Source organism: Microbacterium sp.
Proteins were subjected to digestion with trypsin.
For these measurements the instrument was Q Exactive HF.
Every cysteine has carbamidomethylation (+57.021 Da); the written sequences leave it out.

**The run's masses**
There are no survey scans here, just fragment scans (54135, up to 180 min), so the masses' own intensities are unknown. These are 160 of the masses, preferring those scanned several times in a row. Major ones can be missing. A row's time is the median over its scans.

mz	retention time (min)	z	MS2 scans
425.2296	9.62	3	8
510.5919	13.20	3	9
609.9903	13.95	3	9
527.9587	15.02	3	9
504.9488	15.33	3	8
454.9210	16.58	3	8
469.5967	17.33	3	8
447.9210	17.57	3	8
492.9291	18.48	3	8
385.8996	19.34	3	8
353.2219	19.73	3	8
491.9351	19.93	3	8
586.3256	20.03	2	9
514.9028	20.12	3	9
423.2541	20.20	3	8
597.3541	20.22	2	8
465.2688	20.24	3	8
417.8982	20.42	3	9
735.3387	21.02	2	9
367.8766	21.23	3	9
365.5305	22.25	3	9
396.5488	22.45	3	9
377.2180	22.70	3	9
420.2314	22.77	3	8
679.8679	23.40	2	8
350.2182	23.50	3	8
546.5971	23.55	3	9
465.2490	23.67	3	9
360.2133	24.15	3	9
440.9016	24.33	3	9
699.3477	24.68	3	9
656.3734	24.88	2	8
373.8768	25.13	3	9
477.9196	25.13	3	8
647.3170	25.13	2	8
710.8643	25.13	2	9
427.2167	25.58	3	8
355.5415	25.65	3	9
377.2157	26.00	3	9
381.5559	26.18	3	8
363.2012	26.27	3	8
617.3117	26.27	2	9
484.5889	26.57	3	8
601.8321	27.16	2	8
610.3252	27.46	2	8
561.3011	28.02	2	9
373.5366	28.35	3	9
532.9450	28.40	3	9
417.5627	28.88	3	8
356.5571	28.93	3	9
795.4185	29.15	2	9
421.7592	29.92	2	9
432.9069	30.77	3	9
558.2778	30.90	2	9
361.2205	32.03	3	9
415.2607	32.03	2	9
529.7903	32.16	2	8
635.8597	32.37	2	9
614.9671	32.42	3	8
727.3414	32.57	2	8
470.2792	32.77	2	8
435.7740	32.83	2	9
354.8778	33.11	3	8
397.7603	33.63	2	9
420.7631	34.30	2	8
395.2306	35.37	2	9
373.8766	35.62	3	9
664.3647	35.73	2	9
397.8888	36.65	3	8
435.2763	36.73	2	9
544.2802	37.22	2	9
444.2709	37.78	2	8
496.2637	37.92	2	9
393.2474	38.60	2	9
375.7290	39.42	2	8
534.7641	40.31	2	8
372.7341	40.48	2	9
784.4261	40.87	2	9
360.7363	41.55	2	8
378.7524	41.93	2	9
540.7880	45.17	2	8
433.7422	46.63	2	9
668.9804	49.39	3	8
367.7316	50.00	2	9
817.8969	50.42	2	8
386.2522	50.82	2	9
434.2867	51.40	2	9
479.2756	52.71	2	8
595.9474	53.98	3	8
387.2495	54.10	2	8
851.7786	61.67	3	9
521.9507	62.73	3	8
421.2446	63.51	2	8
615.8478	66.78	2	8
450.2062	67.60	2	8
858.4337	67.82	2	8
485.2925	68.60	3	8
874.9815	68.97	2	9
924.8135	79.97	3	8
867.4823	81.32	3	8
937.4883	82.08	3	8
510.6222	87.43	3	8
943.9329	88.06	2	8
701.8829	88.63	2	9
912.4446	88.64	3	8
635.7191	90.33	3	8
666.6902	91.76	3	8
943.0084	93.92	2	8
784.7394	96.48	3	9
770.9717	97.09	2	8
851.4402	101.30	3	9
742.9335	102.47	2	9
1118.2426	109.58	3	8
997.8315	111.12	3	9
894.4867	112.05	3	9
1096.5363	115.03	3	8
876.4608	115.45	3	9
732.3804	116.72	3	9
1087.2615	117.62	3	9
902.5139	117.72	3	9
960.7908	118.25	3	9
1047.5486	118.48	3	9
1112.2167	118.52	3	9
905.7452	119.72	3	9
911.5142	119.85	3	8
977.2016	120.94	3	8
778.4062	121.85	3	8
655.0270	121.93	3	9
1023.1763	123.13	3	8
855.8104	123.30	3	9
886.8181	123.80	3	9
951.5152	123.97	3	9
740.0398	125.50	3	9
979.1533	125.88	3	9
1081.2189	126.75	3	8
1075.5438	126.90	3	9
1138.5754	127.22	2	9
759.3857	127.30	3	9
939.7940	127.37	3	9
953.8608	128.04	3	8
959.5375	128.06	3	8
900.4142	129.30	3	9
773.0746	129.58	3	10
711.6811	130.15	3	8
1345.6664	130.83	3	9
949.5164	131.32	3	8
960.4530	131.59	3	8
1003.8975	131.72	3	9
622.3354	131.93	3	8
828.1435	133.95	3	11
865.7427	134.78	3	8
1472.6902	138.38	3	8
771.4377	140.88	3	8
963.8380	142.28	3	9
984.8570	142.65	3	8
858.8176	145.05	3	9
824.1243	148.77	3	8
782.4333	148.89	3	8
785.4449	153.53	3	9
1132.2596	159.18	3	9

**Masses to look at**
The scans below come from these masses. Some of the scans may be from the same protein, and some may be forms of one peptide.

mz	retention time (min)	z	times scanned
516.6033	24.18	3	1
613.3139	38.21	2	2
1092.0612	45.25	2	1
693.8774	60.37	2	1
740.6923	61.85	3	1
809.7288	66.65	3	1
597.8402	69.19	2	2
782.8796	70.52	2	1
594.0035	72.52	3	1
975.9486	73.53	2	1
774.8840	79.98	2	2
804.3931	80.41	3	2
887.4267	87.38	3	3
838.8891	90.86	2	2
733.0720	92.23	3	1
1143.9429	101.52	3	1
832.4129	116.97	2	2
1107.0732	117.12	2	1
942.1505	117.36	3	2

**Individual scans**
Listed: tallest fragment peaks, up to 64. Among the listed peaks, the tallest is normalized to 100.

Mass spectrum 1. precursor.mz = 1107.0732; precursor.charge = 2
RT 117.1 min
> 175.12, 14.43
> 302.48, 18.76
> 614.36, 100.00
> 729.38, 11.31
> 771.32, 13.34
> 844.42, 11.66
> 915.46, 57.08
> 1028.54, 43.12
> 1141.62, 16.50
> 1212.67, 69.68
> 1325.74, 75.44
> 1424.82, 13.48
Peak assignments: y1 = 175.12, y6 = 614.36, y7 = 729.38, b8-H2O = 771.32, y8 = 844.42, y9 = 915.46, y10 = 1028.54, y11 = 1141.62, y12 = 1212.67, y13 = 1325.74, y14 = 1424.82
Sequences that fit:
1. ATVDDTDAVIALLADDPISAAR - highly likely
From: GNAT family N-acetyltransferase (NMQ05_03710, A0ACD4BB67, Microbacterium maritypicum)

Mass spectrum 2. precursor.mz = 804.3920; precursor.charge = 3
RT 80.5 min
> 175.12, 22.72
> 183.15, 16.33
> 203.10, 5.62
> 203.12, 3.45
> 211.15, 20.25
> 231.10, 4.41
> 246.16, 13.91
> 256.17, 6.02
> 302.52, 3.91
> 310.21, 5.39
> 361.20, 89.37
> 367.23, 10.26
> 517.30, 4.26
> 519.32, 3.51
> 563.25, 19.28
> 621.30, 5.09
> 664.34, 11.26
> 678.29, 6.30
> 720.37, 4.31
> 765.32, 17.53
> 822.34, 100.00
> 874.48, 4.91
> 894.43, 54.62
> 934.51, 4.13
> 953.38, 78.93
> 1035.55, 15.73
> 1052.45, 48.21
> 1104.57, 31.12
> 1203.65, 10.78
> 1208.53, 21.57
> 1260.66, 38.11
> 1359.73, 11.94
Peak assignments: y1 = 175.12, int PL-CO = 183.15, a2 = 203.10, int PL = 211.15, b2 = 231.10, int VGV = 256.17, int PLV = 310.21, y2 = 361.20, int PLVG = 367.23, y4 = 563.25, y5 = 678.29, y6 = 765.32, y7 = 822.34, b9 = 894.43, y8 = 953.38, y9 = 1052.45, b11 = 1104.57, y11 = 1208.53, b13 = 1260.66, b14 = 1359.73
Sequences that fit:
1. TEPLHSSAAPLVGVVMGSDSDWR - almost certain

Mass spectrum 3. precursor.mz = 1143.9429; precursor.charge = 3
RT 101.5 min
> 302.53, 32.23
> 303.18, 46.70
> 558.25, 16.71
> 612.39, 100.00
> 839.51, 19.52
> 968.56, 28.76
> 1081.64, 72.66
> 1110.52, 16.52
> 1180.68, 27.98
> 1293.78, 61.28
Peak assignments: y3 = 303.18, b6 = 558.25, y6 = 612.39, y8 = 839.51, y9 = 968.56, y10 = 1081.64, y11 = 1180.68, y12 = 1293.78
Sequences that fit:
1. AEQSAAPAALAEPAPSSGSTQNVLVLENIPLVGAR with an M+1 precursor - about even

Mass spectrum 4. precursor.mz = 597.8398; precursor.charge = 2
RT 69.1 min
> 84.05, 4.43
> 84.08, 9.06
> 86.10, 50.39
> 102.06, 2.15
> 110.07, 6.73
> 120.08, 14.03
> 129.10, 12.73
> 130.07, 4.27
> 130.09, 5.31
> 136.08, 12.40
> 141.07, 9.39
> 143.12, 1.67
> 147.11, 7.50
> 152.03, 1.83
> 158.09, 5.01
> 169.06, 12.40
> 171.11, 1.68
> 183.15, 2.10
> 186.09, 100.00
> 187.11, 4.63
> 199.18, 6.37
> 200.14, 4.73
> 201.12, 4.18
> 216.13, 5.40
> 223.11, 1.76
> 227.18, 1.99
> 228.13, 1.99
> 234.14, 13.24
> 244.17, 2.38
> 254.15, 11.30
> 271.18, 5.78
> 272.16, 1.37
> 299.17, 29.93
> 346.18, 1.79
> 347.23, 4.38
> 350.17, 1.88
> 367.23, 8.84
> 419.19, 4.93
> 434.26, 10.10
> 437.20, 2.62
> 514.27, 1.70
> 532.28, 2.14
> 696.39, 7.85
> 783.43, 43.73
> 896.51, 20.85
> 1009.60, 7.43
Peak assignments: imm(K-NH3) = 84.08, imm(L/I) = 86.10, y1-H2O = 129.10, y1-NH3 = 130.09, imm(Y) = 136.08, y1 = 147.11, a2 = 158.09, b2-NH3 = 169.06, b2 = 186.09, int SV = 187.11, int LL-CO = 199.18, int NL-CO = 200.14, int LS = 201.12, y2-H2O = 216.13, int LL = 227.18, int NL = 228.13, y2 = 234.14, a3 = 271.18, b3 = 299.17, y3 = 347.23, int SVY = 350.17, y4 = 434.26, int SVYS = 437.20, y6 = 696.39, y7 = 783.43, y8 = 896.51, y9 = 1009.60
Sequences that fit:
1. ANLLSVYSLSK - almost certain
From: Aminotransferase (dapC, A0AAJ5V954, Microbacterium maritypicum)

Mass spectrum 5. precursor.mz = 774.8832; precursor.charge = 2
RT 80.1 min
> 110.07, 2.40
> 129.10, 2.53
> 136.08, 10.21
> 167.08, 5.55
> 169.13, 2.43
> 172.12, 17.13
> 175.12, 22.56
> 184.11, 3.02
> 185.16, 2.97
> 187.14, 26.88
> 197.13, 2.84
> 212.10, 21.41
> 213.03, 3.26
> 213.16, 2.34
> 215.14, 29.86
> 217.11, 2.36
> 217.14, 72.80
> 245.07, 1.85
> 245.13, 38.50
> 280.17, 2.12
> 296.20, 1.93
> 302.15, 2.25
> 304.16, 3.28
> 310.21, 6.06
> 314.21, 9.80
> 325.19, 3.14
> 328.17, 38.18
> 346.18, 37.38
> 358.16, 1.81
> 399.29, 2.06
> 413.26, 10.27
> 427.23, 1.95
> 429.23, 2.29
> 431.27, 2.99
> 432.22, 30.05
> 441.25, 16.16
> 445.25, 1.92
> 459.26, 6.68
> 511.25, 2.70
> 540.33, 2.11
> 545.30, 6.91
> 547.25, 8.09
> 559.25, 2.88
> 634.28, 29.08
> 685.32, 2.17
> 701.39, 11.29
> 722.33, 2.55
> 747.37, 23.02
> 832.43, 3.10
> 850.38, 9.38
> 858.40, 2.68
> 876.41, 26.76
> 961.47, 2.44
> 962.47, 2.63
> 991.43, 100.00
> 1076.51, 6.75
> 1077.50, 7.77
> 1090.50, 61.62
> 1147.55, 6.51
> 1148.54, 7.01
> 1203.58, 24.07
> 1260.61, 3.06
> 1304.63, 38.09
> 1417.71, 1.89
Peak assignments: y1 = 175.12, int LV-CO = 185.16, int LT-CO = 187.14, int LT-H2O = 197.13, int LV = 213.16, int LT = 215.14, a2 = 217.14, b2 = 245.13, int TLV-H2O = 296.20, y2 = 304.16, int TLV = 314.21, b3-H2O = 328.17, b3 = 346.18, int DEL = 358.16, int TLVD = 429.23, a4 = 431.27, y3 = 432.22, b4-H2O = 441.25, b4 = 459.26, y4 = 547.25, y5 = 634.28, y6 = 747.37, y7-H2O = 858.40, y7 = 876.41, y8 = 991.43, y9 = 1090.50, y10 = 1203.58, y11 = 1304.63, y12 = 1417.71
Sequences that fit:
1. MLTLVDELSDQER - almost certain
Likely co-fragmented peptide: M[Oxidation]PSAVGYQPNLADEMGVLQER (3+, m/z 774.37): y4 = 545.30, b6 = 559.25, y6 = 701.39, b8 = 850.38, y10 = 1147.55

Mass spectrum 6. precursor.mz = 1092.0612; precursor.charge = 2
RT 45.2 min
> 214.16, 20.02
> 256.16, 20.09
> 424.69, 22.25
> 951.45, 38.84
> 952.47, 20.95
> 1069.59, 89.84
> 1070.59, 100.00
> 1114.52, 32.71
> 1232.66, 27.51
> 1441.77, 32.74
Peak assignments: b3 = 256.16, b10 = 951.45, y10 = 1069.59, y10 isotope = 1070.59, b11 = 1114.52, y11 = 1232.66
Sequences that fit:
1. ALAEATDAHAYPQTVGTPTLR - about even
From: Aminotransferase (dapC, A0AAJ5V954, Microbacterium maritypicum), if the peptide is right

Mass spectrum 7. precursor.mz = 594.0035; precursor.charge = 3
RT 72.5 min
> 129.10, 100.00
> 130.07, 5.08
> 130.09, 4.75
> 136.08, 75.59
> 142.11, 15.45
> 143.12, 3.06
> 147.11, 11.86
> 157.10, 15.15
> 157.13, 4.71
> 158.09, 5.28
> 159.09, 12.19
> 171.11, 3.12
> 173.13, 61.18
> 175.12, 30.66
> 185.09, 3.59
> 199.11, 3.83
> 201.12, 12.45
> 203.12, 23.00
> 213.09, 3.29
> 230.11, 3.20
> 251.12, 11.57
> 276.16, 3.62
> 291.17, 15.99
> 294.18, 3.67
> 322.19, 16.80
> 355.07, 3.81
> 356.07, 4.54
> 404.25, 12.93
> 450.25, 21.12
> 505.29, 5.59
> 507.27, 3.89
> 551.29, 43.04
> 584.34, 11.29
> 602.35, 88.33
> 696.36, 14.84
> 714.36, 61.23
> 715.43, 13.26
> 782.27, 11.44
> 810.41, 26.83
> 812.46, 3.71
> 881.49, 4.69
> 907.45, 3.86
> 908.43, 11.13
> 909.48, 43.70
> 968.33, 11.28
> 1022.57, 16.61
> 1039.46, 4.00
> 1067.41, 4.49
Peak assignments: a2 = 129.10, y1-NH3 = 130.09, y1 = 147.11, b2 = 157.10, y3 = 291.17, y4 = 404.25, y5 = 505.29, y6-H2O = 584.34, y6 = 602.35, y7 = 715.43, y15(2+) = 812.46
Sequences that fit:
1. GVPDLRVDNVLPTIGSK - highly likely
From: Aminotransferase (dapC, A0AAJ5V954, Microbacterium maritypicum)

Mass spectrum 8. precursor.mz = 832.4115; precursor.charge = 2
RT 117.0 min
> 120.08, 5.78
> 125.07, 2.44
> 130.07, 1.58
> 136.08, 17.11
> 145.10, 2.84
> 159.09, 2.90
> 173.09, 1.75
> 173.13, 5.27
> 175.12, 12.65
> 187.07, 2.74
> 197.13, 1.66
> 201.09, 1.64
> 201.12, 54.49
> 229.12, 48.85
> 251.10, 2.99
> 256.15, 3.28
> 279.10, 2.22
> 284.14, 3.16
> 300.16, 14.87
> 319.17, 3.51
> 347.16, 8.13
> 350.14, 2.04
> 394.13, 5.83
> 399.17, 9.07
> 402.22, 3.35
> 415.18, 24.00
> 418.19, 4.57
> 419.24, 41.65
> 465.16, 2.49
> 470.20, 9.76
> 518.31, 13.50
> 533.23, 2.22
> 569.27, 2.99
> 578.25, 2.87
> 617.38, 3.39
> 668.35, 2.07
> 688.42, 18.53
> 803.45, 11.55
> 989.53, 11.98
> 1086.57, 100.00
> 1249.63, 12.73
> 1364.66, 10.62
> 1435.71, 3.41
Peak assignments: imm(F) = 120.08, imm(Y) = 136.08, imm(W) = 159.09, y1 = 175.12, int AD = 187.07, int VP = 197.13, a2 = 201.12, b2 = 229.12, int DY-CO = 251.10, int PW-CO = 256.15, int DY = 279.10, int PW = 284.14, b3 = 300.16, int ADY = 350.14, int PWD = 399.17, y3-NH3 = 402.22, b4 = 415.18, y3 = 419.24, int PWDA = 470.20, y4 = 518.31, int PWDAV = 569.27, b5 = 578.25, y5 = 617.38, y6 = 688.42, y7 = 803.45, y8 = 989.53, y9 = 1086.57, y10 = 1249.63, y11 = 1364.66, y12 = 1435.71
Sequences that fit:
1. DLADYPWDAVVPFR - almost certain
From: Aminotransferase (dapC, A0AAJ5V954, Microbacterium maritypicum)

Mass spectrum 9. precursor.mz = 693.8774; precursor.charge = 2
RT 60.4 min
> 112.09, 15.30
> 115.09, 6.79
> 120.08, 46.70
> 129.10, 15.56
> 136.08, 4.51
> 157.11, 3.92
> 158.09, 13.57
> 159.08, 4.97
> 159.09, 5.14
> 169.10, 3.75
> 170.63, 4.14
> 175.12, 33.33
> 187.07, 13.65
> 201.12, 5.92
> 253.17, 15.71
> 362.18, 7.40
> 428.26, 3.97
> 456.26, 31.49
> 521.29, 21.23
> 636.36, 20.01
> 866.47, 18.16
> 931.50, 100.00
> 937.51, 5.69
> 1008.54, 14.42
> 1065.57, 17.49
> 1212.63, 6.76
Peak assignments: imm(R-NH3) = 112.09, imm(F) = 120.08, y1-H2O = 157.11, y1-NH3 = 158.09, a2 = 159.08, int PA = 169.10, y1 = 175.12, b2 = 187.07, y3-NH3 = 362.18, a4 = 428.26, b4 = 456.26, y5 = 521.29, y12(2+) = 636.36, b8 = 866.47, y9 = 931.50, b9 = 937.51, b10 = 1008.54, b11 = 1065.57, b12 = 1212.63
Sequences that fit:
1. DALRPALEAAGFR - almost certain
From: Aminotransferase (dapC, A0AAJ5V954, Microbacterium maritypicum)

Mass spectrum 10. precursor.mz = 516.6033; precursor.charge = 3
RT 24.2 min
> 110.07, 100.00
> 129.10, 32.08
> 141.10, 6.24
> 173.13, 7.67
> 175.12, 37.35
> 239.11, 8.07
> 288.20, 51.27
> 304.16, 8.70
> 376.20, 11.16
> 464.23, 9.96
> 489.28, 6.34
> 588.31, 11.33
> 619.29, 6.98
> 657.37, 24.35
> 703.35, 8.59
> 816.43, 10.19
Peak assignments: imm(H) = 110.07, y1 = 175.12, b2 = 239.11, y2 = 288.20, b5-H2O = 464.23, y6 = 588.31, b6 = 619.29, y7 = 703.35, y8 = 816.43
Sequences that fit:
1. HTAATHLLDGGADLR - almost certain
From: Tyrosine recombinase XerC (xerC, A0AAD3X597, Microbacterium maritypicum)

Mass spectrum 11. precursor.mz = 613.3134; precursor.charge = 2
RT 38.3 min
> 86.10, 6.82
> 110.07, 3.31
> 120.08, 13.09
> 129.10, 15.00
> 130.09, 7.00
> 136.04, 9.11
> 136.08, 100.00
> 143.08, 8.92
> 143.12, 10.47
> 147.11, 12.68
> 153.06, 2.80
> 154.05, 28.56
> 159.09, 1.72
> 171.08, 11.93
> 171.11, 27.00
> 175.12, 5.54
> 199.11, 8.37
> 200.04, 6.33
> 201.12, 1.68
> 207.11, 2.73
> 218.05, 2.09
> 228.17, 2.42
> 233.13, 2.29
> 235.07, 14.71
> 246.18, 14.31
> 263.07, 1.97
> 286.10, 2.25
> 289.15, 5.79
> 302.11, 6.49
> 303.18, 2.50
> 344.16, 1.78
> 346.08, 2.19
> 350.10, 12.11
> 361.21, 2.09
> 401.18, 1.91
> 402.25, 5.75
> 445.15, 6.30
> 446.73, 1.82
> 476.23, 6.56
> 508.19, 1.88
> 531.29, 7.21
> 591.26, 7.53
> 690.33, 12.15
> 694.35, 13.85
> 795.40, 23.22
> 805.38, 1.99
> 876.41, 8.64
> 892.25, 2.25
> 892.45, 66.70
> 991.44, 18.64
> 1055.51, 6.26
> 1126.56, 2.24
Peak assignments: imm(Y) = 136.08, a2 = 143.12, b2 = 171.11, y1 = 175.12, int PT = 199.11, y3 = 303.18, y4 = 402.25, y8(2+) = 446.73, y5 = 531.29, y6 = 694.35, y7 = 795.40, y8 = 892.45, y9 = 1055.51, y10 = 1126.56
Sequences that fit:
1. VAYPTYEVGAR - almost certain
From: Aminotransferase (dapC, A0AAJ5V954, Microbacterium maritypicum)
Likely co-fragmented peptide: SM[Oxidation]DWVDDDVK (2+, m/z 613.25): y1 = 147.11, b2 = 235.07, y2 = 246.18, b3 = 350.10, y3 = 361.21, y4 = 476.23, y5 = 591.26, y6 = 690.33, y7 = 876.41, y8 = 991.44

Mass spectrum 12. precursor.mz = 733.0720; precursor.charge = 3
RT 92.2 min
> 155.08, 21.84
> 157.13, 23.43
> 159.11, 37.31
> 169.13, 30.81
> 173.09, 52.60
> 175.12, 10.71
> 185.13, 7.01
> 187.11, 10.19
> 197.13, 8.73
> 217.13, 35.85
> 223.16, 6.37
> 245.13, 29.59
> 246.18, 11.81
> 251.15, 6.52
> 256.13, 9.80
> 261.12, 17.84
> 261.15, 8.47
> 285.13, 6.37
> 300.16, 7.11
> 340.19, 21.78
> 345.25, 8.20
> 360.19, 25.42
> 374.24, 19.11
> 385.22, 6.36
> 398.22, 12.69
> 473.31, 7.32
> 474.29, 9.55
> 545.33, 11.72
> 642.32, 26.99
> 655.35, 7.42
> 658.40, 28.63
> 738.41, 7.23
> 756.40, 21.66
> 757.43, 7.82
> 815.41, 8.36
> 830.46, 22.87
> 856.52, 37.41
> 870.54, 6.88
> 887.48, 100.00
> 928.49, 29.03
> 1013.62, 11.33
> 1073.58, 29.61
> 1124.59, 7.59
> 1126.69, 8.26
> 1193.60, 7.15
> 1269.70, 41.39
Peak assignments: b2-H2O = 155.08, int LA-CO = 157.13, int VS-CO = 159.11, int PV-CO = 169.13, b2 = 173.09, int LA = 185.13, int VS = 187.11, int PV = 197.13, int HL-CO = 223.16, y2 = 246.18, int HL = 251.15, b3-H2O = 256.13, int FH = 285.13, int DLA = 300.16, y3 = 345.25, int LFH = 398.22, y4 = 474.29, y5 = 545.33, y6 = 658.40, b8 = 815.41, y8 = 830.46, y9 = 887.48, b9 = 928.49, y11 = 1073.58, b11 = 1124.59, y13 = 1269.70
Sequences that fit:
1. ATTGSLFHLPVSVGGDLAEVVK - highly likely

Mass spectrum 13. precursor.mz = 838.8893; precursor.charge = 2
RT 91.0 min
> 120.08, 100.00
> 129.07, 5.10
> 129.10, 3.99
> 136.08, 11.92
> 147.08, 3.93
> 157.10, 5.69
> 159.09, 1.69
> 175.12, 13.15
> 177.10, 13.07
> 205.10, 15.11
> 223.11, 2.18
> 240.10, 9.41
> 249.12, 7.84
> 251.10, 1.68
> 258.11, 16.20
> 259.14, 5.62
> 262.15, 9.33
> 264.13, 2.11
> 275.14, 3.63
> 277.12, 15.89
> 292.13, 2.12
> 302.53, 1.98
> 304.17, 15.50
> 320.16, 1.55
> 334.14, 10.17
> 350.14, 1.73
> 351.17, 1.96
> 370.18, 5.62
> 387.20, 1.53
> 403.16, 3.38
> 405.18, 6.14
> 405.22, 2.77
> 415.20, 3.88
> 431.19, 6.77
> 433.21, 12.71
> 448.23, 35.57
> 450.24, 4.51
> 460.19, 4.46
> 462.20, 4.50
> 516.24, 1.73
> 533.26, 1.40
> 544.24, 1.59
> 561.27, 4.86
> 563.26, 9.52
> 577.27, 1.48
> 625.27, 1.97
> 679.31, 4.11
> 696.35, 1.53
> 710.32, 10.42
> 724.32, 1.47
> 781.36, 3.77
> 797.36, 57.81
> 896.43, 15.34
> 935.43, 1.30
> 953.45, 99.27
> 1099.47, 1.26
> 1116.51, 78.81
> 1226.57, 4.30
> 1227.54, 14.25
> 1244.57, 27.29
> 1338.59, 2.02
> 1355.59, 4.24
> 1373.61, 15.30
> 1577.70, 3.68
Peak assignments: imm(F) = 120.08, a2 = 129.10, imm(Y) = 136.08, b2 = 157.10, imm(W) = 159.09, y1 = 175.12, int GF-CO = 177.10, int GF = 205.10, int EQ-H2O = 240.10, int FE-CO = 249.12, int EQ = 258.11, y2 = 262.15, int QY-CO = 264.13, int FE = 277.12, int QY = 292.13, b3 = 304.17, int YGV = 320.16, int GFE = 334.14, int SFD = 350.14, int FEQ = 405.18, b4-H2O = 415.20, b4 = 433.21, y3 = 448.23, int GFEQ = 462.20, b5-NH3 = 544.24, b5 = 561.27, y5 = 710.32, b6 = 724.32, y6 = 797.36, y7 = 896.43, y8-H2O = 935.43, y8 = 953.45, y9-NH3 = 1099.47, y9 = 1116.51, y10-NH3 = 1227.54, y10 = 1244.57, y11-H2O = 1355.59, y11 = 1373.61, y13 = 1577.70
Sequences that fit:
1. VGFEQYGVSFDWSR - almost certain

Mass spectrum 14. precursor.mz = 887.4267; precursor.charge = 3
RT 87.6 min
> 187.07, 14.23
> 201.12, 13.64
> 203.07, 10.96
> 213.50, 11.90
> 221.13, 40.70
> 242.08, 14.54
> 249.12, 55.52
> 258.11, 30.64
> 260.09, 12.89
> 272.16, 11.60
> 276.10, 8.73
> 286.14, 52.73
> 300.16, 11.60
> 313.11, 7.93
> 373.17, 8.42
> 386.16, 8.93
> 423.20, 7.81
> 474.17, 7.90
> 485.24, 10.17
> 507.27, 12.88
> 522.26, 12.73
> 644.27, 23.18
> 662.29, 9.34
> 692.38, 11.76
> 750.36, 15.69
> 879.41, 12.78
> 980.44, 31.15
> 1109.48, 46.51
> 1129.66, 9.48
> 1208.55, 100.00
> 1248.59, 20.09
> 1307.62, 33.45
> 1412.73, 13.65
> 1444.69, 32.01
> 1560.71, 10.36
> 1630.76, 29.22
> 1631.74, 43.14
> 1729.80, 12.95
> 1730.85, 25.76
Peak assignments: int AD = 187.07, int TV = 201.12, int DS = 203.07, int DSG-H2O = 242.08, int DSG = 260.09, int TVA = 272.16, int SGM = 276.10, b3 = 286.14, b4 = 373.17, int VADH = 423.20, y4 = 507.27, b7-H2O = 644.27, b7 = 662.29, y6 = 750.36, y7 = 879.41, y8 = 980.44, y9 = 1109.48, y10 = 1208.55, y11 = 1307.62, y12 = 1444.69, y14 = 1630.76, y15 = 1729.80
Sequences that fit:
1. VADSGMTVAVVADHVVETENEFNAR - almost certain

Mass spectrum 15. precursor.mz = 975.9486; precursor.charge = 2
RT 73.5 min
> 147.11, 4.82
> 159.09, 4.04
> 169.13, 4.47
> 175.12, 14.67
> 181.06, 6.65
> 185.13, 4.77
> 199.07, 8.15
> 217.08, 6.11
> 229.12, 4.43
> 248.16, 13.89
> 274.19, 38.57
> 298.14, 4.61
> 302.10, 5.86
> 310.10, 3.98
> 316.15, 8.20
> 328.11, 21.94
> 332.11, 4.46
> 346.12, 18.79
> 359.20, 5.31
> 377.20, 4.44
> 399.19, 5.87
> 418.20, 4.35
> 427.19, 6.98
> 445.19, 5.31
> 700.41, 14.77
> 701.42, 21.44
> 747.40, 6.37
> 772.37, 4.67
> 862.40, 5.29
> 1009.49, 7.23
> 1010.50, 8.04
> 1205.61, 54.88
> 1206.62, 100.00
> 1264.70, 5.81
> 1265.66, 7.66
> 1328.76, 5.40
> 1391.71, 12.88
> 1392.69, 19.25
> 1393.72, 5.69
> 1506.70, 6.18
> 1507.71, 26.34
Peak assignments: y1 = 175.12, b2-H2O = 199.07, b2 = 217.08, y2 = 274.19, int SEV-H2O = 298.14, int DGE = 302.10, int SEV = 316.15, b3-H2O = 328.11, b3 = 346.12, b4-H2O = 427.19, b4 = 445.19, y7 = 747.40, y9 = 1009.49, y9 isotope = 1010.50, y11 = 1205.61, y14 = 1506.70
Sequences that fit:
1. ESEVDGEPVFDSAISDVR - almost certain

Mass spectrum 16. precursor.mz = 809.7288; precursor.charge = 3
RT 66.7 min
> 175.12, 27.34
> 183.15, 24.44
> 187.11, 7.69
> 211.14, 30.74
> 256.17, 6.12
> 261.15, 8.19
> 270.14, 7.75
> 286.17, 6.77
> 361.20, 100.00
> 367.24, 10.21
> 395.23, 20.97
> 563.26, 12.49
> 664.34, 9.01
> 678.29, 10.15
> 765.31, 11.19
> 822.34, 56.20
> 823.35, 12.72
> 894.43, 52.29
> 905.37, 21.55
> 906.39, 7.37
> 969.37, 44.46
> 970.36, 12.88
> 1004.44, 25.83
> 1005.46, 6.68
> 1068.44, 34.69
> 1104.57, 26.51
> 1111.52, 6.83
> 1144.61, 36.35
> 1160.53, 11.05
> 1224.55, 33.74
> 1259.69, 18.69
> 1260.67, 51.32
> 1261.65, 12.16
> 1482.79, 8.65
Against scan 2, this peptide measures about 16.01 Da heavier. Recurring here: that scan's b11, b13, y1, y2, y4, y5, y6 and y7. Shifted by that mass: scan 2's y8 to 969.37, y9 to 1068.44, y11 to 1224.55.
Peak assignments: y1 = 175.12, int PL-CO = 183.15, int PL = 211.14, int VGV = 256.17, y2 = 361.20, int PLVG = 367.24, y4 = 563.26, y5 = 678.29, y6 = 765.31, y7 = 822.34, b9 = 894.43, y8-CH4SO = 905.37, y8 = 969.37, y9-CH4SO = 1004.44, y9 = 1068.44, b11 = 1104.57, y11 = 1224.55, b13 = 1260.67
Sequences that fit:
1. TEPLHSSAAPLVGVVM[Oxidation]GSDSDWR - almost certain

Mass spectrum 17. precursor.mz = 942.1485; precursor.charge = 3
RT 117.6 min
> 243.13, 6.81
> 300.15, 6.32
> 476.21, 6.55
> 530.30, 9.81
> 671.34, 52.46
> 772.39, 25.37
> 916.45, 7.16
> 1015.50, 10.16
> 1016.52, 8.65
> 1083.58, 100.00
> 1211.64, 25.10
Peak assignments: int LE = 243.13, int EAV = 300.15, y7 = 671.34, y8 = 772.39, b9 = 916.45, b10 = 1015.50, y11 = 1083.58, y13 = 1211.64
Sequences that fit:
1. VGPFDVTEAVGLDALEGAPTLTPGEAAAR - about even

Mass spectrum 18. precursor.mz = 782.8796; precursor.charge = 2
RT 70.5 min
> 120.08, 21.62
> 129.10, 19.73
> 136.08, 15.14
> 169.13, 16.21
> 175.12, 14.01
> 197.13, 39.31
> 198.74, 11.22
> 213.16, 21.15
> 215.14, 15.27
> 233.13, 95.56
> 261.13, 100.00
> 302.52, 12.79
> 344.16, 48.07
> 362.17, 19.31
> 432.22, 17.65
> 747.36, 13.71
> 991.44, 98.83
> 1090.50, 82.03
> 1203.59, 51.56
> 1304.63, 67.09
Against scan 5, the neutral mass is about 15.99 Da heavier. The peaks in common include scan 5's y1, y3, y6, y8, y9, y10 and y11. Shifted by that mass: that scan's b2 to 261.13, b3 to 362.17.
Peak assignments: y1 = 175.12, b2-CH4SO = 197.13, int LT = 215.14, a2 = 233.13, b2 = 261.13, b3-H2O = 344.16, b3 = 362.17, y3 = 432.22, y6 = 747.36, y8 = 991.44, y9 = 1090.50, y10 = 1203.59, y11 = 1304.63
Sequences that fit:
1. M[Oxidation]LTLVDELSDQER - almost certain

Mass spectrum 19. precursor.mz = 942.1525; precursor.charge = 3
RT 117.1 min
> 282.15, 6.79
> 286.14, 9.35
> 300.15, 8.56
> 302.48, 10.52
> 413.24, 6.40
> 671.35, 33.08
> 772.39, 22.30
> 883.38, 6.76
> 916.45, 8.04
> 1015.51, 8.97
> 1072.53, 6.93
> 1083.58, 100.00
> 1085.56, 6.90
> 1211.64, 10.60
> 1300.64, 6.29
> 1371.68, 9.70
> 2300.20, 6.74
Peak assignments: int EAV-H2O = 282.15, int GLD = 286.14, int EAV = 300.15, int LDAL = 413.24, y7 = 671.35, y8 = 772.39, b9 = 916.45, b10 = 1015.51, b11 = 1072.53, y11 = 1083.58, y13 = 1211.64, b13 = 1300.64, b14 = 1371.68
Sequences that fit:
1. VGPFDVTEAVGLDALEGAPTLTPGEAAAR - highly likely

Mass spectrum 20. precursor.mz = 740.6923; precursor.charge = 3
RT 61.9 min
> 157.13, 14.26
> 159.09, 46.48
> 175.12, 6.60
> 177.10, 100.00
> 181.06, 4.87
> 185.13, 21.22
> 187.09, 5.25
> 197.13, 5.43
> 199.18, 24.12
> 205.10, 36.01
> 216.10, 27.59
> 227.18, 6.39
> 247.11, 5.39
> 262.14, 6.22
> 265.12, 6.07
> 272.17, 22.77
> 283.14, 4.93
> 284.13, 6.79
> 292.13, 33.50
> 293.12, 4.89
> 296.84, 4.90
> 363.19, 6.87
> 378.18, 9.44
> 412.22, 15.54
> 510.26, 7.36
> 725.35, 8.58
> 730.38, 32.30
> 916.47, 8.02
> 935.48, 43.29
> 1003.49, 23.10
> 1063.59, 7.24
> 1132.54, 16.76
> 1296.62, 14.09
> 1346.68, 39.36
Peak assignments: a2 = 177.10, b2-H2O = 187.09, b2 = 205.10, int SQ = 216.10, y2 = 262.14, int PAD = 284.13, b3 = 292.13, y3 = 363.19, int PADK = 412.22, y4 = 510.26, y6 = 725.35, y8 = 935.48, y9 = 1063.59, y12 = 1346.68
Sequences that fit:
1. GFSQSGFYPADKPISQFTDK - highly likely

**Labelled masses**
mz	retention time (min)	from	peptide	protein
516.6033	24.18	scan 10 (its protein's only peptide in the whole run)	HTAATHLLDGGADLR	xerC (rests on one peptide)
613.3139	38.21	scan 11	VAYPTYEVGAR	dapC
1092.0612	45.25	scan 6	ALAEATDAHAYPQTVGTPTLR (uncertain)	dapC, if the peptide is right
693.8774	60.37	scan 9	DALRPALEAAGFR	dapC
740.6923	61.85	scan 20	GFSQSGFYPADKPISQFTDK	-
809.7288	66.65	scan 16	TEPLHSSAAPLVGVVM[Oxidation]GSDSDWR	-
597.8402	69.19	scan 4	ANLLSVYSLSK	dapC
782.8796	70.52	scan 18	M[Oxidation]LTLVDELSDQER	-
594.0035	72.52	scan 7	GVPDLRVDNVLPTIGSK	dapC
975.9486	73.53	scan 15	ESEVDGEPVFDSAISDVR	-
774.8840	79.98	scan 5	MLTLVDELSDQER	-
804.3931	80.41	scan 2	TEPLHSSAAPLVGVVMGSDSDWR	-
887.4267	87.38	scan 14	VADSGMTVAVVADHVVETENEFNAR	-
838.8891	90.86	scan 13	VGFEQYGVSFDWSR	-
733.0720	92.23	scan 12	ATTGSLFHLPVSVGGDLAEVVK	-
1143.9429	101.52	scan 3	AEQSAAPAALAEPAPSSGSTQNVLVLENIPLVGAR with an M+1 precursor (uncertain)	-
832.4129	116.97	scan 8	DLADYPWDAVVPFR	dapC
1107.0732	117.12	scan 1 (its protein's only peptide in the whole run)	ATVDDTDAVIALLADDPISAAR	GNAT family N-acetyltransferase (A0ACD4BB67) (rests on one peptide)
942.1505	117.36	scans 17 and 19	VGPFDVTEAVGLDALEGAPTLTPGEAAAR	-

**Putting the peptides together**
- Scans 4, 7, 8, 9 and 11: 5 peptides of Aminotransferase (dapC, A0AAJ5V954, Microbacterium maritypicum). These scans cover residues 5-18, 79-95, 118-128, 216-226 and 289-301 of its 374 residues. Scan 6 may belong here too.